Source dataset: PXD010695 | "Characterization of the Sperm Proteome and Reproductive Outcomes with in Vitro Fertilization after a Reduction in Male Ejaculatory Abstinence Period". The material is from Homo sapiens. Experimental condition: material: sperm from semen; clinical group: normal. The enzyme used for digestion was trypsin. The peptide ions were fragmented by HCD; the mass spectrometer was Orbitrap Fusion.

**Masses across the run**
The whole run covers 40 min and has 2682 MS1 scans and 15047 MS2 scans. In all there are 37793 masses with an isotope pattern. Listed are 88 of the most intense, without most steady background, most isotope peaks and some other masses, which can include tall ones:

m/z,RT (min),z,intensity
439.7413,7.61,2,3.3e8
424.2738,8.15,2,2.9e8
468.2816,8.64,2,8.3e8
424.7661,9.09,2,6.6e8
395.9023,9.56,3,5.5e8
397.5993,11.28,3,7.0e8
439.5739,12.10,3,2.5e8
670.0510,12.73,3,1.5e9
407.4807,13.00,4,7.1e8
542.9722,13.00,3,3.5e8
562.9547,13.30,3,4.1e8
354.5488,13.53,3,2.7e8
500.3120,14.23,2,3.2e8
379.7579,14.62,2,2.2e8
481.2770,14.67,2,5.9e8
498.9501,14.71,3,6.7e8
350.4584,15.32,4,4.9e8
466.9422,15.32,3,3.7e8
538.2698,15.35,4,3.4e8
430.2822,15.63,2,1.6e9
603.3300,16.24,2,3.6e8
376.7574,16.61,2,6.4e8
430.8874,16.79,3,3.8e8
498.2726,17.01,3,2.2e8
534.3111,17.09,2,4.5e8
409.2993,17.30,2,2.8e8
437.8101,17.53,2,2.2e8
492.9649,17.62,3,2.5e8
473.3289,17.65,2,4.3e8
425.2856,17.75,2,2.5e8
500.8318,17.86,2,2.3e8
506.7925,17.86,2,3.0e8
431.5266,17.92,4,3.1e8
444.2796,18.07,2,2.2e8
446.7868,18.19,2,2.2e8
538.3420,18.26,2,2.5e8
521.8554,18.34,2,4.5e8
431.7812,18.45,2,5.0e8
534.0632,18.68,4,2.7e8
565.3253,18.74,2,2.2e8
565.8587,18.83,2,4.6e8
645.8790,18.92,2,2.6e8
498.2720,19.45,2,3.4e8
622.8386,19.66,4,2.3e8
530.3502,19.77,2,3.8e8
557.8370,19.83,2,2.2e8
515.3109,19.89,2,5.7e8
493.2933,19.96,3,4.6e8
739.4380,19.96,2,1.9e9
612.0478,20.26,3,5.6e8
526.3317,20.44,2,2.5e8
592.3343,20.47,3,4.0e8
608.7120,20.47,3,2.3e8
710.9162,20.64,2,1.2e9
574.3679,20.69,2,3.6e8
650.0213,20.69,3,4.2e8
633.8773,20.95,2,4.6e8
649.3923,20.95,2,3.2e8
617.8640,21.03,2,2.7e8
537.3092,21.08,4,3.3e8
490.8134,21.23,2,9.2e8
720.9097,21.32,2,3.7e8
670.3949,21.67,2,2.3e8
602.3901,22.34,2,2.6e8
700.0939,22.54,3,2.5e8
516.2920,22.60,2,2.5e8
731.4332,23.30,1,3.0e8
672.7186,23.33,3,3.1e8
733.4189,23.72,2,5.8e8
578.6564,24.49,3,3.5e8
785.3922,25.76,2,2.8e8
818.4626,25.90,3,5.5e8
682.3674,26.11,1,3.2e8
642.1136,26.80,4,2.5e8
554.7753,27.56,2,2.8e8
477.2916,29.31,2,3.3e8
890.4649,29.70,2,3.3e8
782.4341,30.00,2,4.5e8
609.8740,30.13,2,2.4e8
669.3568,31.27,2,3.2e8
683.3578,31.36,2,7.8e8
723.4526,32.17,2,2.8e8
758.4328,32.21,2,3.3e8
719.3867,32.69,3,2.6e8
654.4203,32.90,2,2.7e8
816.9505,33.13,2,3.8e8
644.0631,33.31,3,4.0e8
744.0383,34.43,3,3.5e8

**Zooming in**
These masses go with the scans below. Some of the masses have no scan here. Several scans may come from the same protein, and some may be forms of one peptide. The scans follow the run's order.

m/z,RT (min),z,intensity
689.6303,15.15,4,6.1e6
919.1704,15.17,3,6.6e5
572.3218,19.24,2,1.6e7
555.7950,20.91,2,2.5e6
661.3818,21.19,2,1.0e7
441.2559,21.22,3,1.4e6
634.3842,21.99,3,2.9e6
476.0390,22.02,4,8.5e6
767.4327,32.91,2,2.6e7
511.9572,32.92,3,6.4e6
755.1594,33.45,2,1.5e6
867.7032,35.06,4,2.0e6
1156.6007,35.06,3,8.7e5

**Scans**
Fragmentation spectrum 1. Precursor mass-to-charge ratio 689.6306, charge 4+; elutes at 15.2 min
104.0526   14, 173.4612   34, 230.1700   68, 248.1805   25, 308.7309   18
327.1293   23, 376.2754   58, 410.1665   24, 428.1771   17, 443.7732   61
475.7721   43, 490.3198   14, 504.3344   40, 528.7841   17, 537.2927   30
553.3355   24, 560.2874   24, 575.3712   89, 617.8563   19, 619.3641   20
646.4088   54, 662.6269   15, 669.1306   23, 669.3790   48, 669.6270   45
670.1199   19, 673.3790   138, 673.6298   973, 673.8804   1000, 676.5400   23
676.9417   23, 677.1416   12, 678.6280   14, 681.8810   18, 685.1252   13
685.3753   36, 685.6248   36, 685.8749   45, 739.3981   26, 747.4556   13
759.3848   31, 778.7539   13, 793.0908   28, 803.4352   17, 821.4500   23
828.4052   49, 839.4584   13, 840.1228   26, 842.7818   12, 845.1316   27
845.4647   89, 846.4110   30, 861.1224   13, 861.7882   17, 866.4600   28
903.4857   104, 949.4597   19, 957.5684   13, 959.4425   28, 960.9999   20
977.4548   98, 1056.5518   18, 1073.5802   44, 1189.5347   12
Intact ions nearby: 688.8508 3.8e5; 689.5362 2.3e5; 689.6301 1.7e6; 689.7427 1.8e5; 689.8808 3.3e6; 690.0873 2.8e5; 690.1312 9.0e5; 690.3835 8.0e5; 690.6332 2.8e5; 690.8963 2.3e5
Sequences that fit: {"(+229.16)-M(+15.99)K(+229.16)TN(+0.98)SLQNEEK(+229.16)EENK(+229.16)": "fairly confident, 90%"}
Protein: Sperm surface protein Sp17 (SPA17, Q15506)
Peak assignments: Imm-M (104.0526), tag ion (230.1700), y1 (376.2754), b4(2+) (475.7721), y2 (490.3198), y5(2+) (553.3355), y6(2+) (617.8563), y3 (619.3641), y7-18(2+) (673.3790), precursor-64(4+) (673.6298), precursor-64(4+)+i (673.8804), precursor-18(4+) (685.1252), precursor-17(4+) (685.3753), precursor-17(4+)+i (685.6248), precursor-17(4+)+2i (685.8749), y8(2+) (739.3981), y9(2+) (803.4352), y11(2+) (903.4857), y12(2+) (960.9999)

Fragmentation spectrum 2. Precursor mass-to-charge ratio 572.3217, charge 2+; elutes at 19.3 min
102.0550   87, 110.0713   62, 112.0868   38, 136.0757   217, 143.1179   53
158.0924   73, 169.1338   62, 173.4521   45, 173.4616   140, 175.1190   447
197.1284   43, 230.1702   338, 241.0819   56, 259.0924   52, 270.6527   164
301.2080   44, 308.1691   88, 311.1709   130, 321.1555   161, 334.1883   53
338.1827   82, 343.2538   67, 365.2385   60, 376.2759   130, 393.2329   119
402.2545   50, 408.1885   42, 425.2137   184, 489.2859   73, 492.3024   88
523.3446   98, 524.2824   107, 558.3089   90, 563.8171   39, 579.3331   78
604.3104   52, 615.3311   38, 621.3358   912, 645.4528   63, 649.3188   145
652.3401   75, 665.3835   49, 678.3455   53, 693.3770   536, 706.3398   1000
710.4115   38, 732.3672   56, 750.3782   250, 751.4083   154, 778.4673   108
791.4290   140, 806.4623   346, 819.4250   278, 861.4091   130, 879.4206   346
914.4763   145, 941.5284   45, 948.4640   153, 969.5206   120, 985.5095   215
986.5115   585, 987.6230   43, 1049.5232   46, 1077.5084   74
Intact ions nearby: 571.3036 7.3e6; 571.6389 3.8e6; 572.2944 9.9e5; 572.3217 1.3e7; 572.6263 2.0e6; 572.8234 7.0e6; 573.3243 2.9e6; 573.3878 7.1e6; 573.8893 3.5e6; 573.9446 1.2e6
Sequences that fit: {"(+229.16)-YVSNIYR": "confident, 99%"}
Protein: Calicin (CCIN, Q13939)
Peak assignments: Imm-R-17 (112.0868), Imm-Y (136.0757), y1-17 (158.0924), y1 (175.1190), tag ion (230.1702), y2-17 (321.1555), y2 (338.1827), a1 (365.2385), b1 (393.2329), b2 (492.3024), b3 (579.3331), y5 (652.3401), a4 (665.3835), b4 (693.3770), y6 (751.4083), a5 (778.4673), b5 (806.4623), a6 (941.5284), b6 (969.5206)

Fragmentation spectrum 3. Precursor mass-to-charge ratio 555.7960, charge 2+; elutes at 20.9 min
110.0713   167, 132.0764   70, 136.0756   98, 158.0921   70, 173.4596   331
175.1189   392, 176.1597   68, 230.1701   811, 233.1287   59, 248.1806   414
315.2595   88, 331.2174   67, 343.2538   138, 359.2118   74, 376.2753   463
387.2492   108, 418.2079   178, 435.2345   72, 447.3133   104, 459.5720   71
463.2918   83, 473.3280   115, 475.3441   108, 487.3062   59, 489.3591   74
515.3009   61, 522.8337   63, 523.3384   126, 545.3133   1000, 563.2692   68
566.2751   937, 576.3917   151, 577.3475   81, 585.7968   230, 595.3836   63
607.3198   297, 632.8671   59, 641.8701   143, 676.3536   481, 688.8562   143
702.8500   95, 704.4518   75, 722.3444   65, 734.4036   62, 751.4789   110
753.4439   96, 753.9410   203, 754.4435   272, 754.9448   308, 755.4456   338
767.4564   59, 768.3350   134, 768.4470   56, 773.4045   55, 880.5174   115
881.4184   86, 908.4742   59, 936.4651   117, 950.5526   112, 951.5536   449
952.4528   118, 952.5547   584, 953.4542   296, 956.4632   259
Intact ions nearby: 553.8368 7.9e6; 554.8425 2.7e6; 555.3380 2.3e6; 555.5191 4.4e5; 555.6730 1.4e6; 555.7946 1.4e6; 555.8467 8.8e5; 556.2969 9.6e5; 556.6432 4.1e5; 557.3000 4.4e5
Sequences that fit: {"(+229.16)-LSDMPYR": "fairly confident, 95%"}
Protein: Calicin (CCIN, Q13939)
Peak assignments: Imm-Y (136.0756), y1-17 (158.0921), y1 (175.1189), tag ion (230.1701), a1 (315.2595), b1 (343.2538), y3-17 (418.2079), y3 (435.2345), b3 (545.3133), y4 (566.2751), b4 (676.3536), y6 (768.3350), b5 (773.4045), a6 (908.4742), b6 (936.4651)

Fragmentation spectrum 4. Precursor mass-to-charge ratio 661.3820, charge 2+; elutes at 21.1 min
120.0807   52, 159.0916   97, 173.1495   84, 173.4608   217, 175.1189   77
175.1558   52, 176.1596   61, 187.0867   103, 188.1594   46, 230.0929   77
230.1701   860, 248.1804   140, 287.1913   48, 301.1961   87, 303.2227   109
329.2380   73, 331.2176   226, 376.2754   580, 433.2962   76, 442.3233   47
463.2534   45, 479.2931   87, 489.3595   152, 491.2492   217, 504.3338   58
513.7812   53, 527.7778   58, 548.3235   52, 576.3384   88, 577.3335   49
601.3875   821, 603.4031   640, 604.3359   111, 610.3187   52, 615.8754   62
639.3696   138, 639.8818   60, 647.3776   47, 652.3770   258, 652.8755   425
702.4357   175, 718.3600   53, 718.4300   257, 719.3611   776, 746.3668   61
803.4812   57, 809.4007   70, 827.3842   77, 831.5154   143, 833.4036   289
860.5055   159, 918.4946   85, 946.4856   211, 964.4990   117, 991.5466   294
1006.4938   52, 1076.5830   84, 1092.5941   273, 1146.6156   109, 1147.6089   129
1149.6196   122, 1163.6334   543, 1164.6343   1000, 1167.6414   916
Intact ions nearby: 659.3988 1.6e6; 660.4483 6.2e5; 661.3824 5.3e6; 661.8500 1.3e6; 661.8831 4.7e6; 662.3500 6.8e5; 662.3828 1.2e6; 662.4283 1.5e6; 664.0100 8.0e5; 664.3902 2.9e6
Sequences that fit: {"(+229.16)-TC(+57.02)LDNLK(+229.16)": "confident, 99%"}
Protein: Ras GTPase-activating-like protein IQGAP2 (IQGAP2, Q13576)
Peak assignments: tag ion (230.1701), a1 (303.2227), b1 (331.2176), y1 (376.2754), a2 (463.2534), y2 (489.3595), b2 (491.2492), a3 (576.3384), y3 (603.4031), b3 (604.3359), precursor-18(2+) (652.3770), y4 (718.4300), b4 (719.3611), y5 (831.5154), b5 (833.4036), a6 (918.4946), b6 (946.4856), y6 (991.5466)

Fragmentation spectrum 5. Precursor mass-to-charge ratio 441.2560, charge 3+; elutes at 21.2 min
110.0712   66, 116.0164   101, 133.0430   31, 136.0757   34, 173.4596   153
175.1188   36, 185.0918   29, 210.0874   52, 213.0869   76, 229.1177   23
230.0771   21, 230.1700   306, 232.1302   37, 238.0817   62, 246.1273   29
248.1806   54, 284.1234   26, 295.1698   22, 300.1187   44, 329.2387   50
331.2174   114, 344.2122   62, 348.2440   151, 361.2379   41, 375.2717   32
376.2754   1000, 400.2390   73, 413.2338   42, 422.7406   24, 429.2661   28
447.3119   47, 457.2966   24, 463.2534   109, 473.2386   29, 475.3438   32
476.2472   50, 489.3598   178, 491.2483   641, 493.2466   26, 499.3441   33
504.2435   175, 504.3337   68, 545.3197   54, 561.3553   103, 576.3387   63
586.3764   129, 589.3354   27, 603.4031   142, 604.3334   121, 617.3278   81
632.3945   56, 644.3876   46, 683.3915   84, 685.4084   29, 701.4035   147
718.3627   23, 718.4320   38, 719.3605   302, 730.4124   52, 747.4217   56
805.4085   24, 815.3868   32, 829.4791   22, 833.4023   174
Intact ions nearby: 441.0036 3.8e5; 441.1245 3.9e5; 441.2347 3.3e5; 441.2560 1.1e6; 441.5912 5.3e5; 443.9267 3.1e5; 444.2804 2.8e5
Same neutral mass as scan 4, in a different charge state and at about the same time. Recurring here: scan 4's b2, b3, b4, b5, y1, y2, y3 and y4.
Sequences that fit: {"(+229.16)-TC(+57.02)LDNLK(+229.16)": "confident, 99%"}
Protein: Ras GTPase-activating-like protein IQGAP2 (IQGAP2, Q13576)
Peak assignments: Imm-C(cam) (133.0430), int. LD (229.1177), int. DN (230.0771), tag ion (230.1700), b1 (331.2174), y1 (376.2754), a2 (463.2534), b2-18 (473.2386), y2 (489.3598), b2 (491.2483), a3 (576.3387), y3-17 (586.3764), y3 (603.4031), b3 (604.3334), y4-17 (701.4035), y4 (718.4320), b4 (719.3605), a5 (805.4085), b5-18 (815.3868), b5 (833.4023)

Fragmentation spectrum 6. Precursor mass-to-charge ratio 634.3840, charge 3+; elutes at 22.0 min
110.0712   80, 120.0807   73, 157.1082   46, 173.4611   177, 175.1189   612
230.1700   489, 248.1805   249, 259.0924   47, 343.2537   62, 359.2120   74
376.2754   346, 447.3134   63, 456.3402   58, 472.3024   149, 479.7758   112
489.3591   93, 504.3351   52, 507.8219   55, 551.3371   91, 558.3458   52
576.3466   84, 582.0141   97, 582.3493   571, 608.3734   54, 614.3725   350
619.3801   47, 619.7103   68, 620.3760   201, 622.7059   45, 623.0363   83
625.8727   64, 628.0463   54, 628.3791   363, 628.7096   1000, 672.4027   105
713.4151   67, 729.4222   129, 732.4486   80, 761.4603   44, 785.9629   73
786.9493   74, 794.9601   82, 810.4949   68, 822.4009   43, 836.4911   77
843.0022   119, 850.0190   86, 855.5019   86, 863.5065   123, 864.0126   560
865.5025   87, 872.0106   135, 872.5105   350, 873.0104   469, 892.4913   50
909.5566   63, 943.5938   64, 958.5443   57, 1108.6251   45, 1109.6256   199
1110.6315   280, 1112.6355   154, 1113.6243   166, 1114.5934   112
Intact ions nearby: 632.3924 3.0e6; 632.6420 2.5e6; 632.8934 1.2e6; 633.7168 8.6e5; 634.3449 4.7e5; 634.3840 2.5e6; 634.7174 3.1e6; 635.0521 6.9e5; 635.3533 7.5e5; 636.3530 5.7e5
Sequences that fit: {"(+229.16)-NK(+229.16)LEASIENLRR": "confident, 99%"}
Protein: Ras GTPase-activating-like protein IQGAP2 (IQGAP2, Q13576)
Peak assignments: y1-18 (157.1082), y1 (175.1189), tag ion (230.1700), b4(2+) (472.3024), y8(2+) (479.7758), b5(2+) (507.8219), b6(2+) (551.3371), y4 (558.3458), precursor-18(3+) (628.3791), precursor-17(3+) (628.7096), b8(2+) (672.4027), b9(2+) (729.4222), b10(2+) (785.9629), b11-17(2+) (855.5019), b11(2+) (864.0126), b4 (943.5938), y8 (958.5443)

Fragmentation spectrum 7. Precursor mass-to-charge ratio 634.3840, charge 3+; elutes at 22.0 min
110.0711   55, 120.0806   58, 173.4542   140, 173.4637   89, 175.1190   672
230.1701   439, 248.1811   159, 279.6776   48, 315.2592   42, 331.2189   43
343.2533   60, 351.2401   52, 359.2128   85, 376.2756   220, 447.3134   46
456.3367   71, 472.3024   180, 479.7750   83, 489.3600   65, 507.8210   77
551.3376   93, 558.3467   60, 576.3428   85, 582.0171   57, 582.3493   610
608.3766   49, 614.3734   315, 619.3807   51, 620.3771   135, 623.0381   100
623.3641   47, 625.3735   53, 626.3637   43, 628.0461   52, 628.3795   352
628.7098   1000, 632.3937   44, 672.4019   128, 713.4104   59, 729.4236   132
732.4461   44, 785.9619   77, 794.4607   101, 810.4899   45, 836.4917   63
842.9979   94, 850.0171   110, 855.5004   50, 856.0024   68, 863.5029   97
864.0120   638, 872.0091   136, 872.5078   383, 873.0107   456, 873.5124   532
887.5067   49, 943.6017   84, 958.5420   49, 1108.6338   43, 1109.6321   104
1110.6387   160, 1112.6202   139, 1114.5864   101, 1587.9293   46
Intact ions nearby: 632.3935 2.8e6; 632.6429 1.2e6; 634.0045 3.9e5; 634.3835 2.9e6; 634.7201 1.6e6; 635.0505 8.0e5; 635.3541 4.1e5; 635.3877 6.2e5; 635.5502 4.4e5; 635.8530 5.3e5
Same precursor as scan 6 and at about the same time. Shared peaks include scan 6's b8(2+), b9(2+), b10(2+), b11(2+), y1, y4, y8 and y8(2+).
Sequences that fit: {"(+229.16)-NK(+229.16)LEASIENLRR": "confident, 99%"}
Protein: Ras GTPase-activating-like protein IQGAP2 (IQGAP2, Q13576)
Peak assignments: y1 (175.1190), tag ion (230.1701), y4(2+) (279.6776), y2 (331.2189), b2(2+) (351.2401), b4(2+) (472.3024), y8(2+) (479.7750), b5(2+) (507.8210), b6(2+) (551.3376), y4 (558.3467), precursor-18(3+) (628.3795), precursor-17(3+) (628.7098), b8(2+) (672.4019), b9(2+) (729.4236), b10(2+) (785.9619), b11-17(2+) (855.5004), b11-17(2+)+i (856.0024), b11(2+) (864.0120), y7 (887.5067), b4 (943.6017), y8 (958.5420)

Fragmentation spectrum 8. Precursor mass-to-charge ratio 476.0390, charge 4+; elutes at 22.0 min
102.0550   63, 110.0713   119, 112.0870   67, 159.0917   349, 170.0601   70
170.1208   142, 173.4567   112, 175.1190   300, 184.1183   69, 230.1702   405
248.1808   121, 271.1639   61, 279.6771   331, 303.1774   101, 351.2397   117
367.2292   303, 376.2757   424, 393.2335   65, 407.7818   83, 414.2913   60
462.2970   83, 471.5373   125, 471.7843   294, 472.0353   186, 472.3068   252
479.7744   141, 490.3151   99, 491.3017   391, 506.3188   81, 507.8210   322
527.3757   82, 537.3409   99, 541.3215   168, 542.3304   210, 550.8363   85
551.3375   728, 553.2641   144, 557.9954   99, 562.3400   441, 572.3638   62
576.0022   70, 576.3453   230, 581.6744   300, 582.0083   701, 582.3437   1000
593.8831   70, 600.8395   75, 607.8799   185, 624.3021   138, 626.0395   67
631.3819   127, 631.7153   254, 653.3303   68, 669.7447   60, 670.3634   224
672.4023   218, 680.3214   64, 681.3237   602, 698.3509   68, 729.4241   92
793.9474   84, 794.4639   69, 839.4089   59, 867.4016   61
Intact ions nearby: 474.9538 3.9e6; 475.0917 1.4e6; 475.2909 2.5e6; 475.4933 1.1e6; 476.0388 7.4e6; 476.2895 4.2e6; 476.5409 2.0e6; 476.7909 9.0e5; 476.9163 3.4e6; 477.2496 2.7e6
Same neutral mass as scan 6, in a different charge state and at about the same time. Shared peaks include scan 6's b4(2+), b5(2+), b6(2+), b8(2+), b9(2+), y1 and y8(2+).
Sequences that fit: {"(+229.16)-NK(+229.16)LEASIENLRR": "confident, 99%"}
Protein: Ras GTPase-activating-like protein IQGAP2 (IQGAP2, Q13576)
Peak assignments: Imm-E (102.0550), Imm-R-17 (112.0870), y1 (175.1190), tag ion (230.1702), y4-17(2+) (271.1639), y4(2+) (279.6771), b2(2+) (351.2397), b3(2+) (407.7818), precursor-18(4+) (471.5373), precursor-17(4+) (471.7843), precursor-17(4+)+i (472.0353), b4(2+) (472.3068), y8(2+) (479.7744), b5(2+) (507.8210), y4-17 (541.3215), b6-18(2+) (542.3304), b6(2+) (551.3375), b11(3+) (576.3453), y10(2+) (600.8395), b7(2+) (607.8799), y5-17 (670.3634), b8(2+) (672.4023), b9(2+) (729.4241)

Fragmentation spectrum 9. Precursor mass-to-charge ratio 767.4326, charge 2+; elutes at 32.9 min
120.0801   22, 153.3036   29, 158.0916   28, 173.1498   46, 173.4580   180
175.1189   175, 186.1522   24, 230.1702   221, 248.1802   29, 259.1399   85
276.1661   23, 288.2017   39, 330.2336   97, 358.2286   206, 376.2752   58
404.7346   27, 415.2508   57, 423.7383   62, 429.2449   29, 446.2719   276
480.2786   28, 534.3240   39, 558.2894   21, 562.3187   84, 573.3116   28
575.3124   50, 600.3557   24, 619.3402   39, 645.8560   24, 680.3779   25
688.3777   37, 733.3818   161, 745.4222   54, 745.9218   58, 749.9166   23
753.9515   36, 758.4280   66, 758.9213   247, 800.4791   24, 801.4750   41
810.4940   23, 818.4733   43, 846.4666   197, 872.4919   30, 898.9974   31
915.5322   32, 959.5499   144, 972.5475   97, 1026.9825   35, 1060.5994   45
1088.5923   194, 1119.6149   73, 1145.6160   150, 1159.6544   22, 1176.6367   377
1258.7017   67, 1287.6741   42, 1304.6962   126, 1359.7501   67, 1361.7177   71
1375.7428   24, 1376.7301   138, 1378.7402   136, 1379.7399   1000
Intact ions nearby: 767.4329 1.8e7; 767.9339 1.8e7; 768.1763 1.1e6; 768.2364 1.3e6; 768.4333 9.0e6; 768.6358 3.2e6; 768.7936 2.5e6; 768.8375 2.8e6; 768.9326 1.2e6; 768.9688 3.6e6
Sequences that fit: {"(+229.16)-QGFGNLLEGLTR": "confident, 99%"}
Protein: Sperm surface protein Sp17 (SPA17, Q15506)
Peak assignments: Imm-F (120.0801), y1-17 (158.0916), y1 (175.1189), tag ion (230.1702), y2-17 (259.1399), y2 (276.1661), a1 (330.2336), b1 (358.2286), b2 (415.2508), y4-17 (429.2449), y4 (446.2719), a3 (534.3240), y5-17 (558.2894), b3 (562.3187), y5 (575.3124), b4 (619.3402), b5 (733.3818), precursor-18(2+) (758.4280), precursor-17(2+) (758.9213), y7 (801.4750), a6 (818.4733), b6 (846.4666), y8 (915.5322), b7 (959.5499), y9 (972.5475), a8 (1060.5994), b8 (1088.5923), y10 (1119.6149), b9 (1145.6160), y11 (1176.6367), b10 (1258.7017), b11 (1359.7501)

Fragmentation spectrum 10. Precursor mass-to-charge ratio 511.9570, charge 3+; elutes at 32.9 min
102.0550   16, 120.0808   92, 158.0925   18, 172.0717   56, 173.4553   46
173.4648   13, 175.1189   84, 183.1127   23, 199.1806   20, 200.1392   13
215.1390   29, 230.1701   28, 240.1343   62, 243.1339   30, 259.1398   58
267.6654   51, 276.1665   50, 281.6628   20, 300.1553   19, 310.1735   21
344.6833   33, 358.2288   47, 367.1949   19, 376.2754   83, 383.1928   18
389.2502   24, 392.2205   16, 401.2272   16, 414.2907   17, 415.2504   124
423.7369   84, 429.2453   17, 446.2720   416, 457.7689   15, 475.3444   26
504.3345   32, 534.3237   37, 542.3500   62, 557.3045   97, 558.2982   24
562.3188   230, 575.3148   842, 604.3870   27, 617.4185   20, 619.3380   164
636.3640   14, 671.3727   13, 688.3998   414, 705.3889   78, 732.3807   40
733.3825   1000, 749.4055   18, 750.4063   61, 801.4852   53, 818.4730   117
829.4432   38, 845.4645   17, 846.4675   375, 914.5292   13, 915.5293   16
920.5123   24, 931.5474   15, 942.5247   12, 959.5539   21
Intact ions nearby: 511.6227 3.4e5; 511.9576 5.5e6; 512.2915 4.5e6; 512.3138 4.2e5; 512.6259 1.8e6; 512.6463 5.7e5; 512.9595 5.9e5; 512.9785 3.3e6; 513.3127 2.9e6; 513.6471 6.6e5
Same neutral mass as scan 9, at another charge and at about the same time. Recurring here: scan 9's b6, b7, y1, y2, y4, y5, y7 and y8.
Sequences that fit: {"(+229.16)-QGFGNLLEGLTR": "confident, 99%"}
Protein: Sperm surface protein Sp17 (SPA17, Q15506)
Peak assignments: Imm-E (102.0550), Imm-F (120.0808), y1-17 (158.0925), int. GN (172.0717), y1 (175.1189), int. LT (215.1390), tag ion (230.1701), int. LE (243.1339), y2-17 (259.1398), y2 (276.1665), int. LEG (300.1553), b1 (358.2288), y3 (389.2502), b2 (415.2504), y4-17 (429.2453), y4 (446.2720), a3 (534.3237), y5-18 (557.3045), b3 (562.3188), y5 (575.3148), b4 (619.3380), y6-17 (671.3727), y6 (688.3998), a5 (705.3889), b5 (733.3825), y7 (801.4852), a6 (818.4730), b6-17 (829.4432), b6 (846.4675), y8 (915.5293), b7-17 (942.5247), b7 (959.5539)

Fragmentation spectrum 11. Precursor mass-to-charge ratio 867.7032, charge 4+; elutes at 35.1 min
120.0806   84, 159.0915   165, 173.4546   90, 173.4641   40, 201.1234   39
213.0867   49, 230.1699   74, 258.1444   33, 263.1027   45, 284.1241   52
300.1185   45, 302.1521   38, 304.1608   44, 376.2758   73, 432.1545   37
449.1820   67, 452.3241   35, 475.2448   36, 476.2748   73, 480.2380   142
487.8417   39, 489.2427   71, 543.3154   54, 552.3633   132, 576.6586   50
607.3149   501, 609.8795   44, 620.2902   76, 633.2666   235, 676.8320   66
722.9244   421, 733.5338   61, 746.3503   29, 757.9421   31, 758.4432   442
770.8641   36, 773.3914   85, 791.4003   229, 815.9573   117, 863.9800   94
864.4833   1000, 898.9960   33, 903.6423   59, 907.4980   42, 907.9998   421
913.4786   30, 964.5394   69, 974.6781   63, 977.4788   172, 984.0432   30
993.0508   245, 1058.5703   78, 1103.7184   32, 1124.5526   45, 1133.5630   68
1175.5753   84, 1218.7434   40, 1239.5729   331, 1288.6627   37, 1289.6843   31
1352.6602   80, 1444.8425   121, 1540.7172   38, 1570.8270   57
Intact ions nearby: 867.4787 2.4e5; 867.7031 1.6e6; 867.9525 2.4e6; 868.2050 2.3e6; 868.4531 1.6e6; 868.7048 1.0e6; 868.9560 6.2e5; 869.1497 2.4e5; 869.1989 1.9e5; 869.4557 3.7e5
Sequences that fit: {"(+229.16)-M(+15.99)VMPSWFDLMGLSPDAPEDEAGIK(+229.16)K(+229.16)": "fairly confident, 95%"}
Protein: Acyl-protein thioesterase 2 (LYPLA2, O95372)
Peak assignments: Imm-F (120.0806), Imm-W (159.0915), int. LS (201.1234), int. PD (213.0867), tag ion (230.1699), int. GLS (258.1444), int. FD (263.1027), int. PDA (284.1241), int. SPD (300.1185), int. LMG (302.1521), y1 (376.2758), int. WFD (449.1820), y4(2+) (452.3241), b2 (476.2748), y5(2+) (487.8417), b3-64 (543.3154), y6(2+) (552.3633), y12(3+) (576.6586), b3 (607.3149), y7(2+) (609.8795), int. PSWFD (633.2666), y9(2+) (722.9244), y2 (733.5338), int. PSWFDL (746.3503), y10(2+) (758.4432), b5-18 (773.3914), b5 (791.4003), y11(2+) (815.9573), y12(2+) (864.4833), y13-18(2+) (898.9960), y4 (903.6423), y13(2+) (907.9998), b6-64 (913.4786), y14(2+) (964.5394), y5 (974.6781), b6 (977.4788), y15-18(2+) (984.0432), y15(2+) (993.0508), y16(2+) (1058.5703), y6 (1103.7184), b7 (1124.5526), b8-64 (1175.5753), y7 (1218.7434), b8 (1239.5729), b9-64 (1288.6627), b9 (1352.6602), y9 (1444.8425), b11 (1540.7172)

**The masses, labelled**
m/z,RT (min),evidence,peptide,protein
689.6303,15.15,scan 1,(+229.16)-M(+15.99)K(+229.16)TN(+0.98)SLQNEEK(+229.16)EENK(+229.16),SPA17
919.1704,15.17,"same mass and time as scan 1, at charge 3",(+229.16)-M(+15.99)K(+229.16)TN(+0.98)SLQNEEK(+229.16)EENK(+229.16),SPA17
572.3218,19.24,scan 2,(+229.16)-YVSNIYR,CCIN
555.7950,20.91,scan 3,(+229.16)-LSDMPYR,CCIN
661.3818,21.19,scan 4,(+229.16)-TC(+57.02)LDNLK(+229.16),IQGAP2
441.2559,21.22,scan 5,(+229.16)-TC(+57.02)LDNLK(+229.16),IQGAP2
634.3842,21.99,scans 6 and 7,(+229.16)-NK(+229.16)LEASIENLRR,IQGAP2
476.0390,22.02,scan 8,(+229.16)-NK(+229.16)LEASIENLRR,IQGAP2
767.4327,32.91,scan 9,(+229.16)-QGFGNLLEGLTR,SPA17
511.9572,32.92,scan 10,(+229.16)-QGFGNLLEGLTR,SPA17
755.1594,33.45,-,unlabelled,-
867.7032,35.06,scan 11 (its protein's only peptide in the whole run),(+229.16)-M(+15.99)VMPSWFDLMGLSPDAPEDEAGIK(+229.16)K(+229.16),LYPLA2 (rests on one peptide)
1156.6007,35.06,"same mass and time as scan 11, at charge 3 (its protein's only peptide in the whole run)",(+229.16)-M(+15.99)VMPSWFDLMGLSPDAPEDEAGIK(+229.16)K(+229.16),LYPLA2 (rests on one peptide)

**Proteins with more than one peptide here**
- Scans 1, 9 and 10: 2 peptides of Sperm surface protein Sp17 (SPA17, Q15506). These scans cover residues 14-25 and 137-151 of its 151 residues.
- Scans 2 and 3: 2 peptides of Calicin (CCIN, Q13939). These scans cover residues 310-316 and 389-395 of its 588 residues.
- Scans 4, 5, 6, 7 and 8: 2 peptides of Ras GTPase-activating-like protein IQGAP2 (IQGAP2, Q13576). These scans cover residues 1042-1053 and 1448-1454 of its 1575 residues.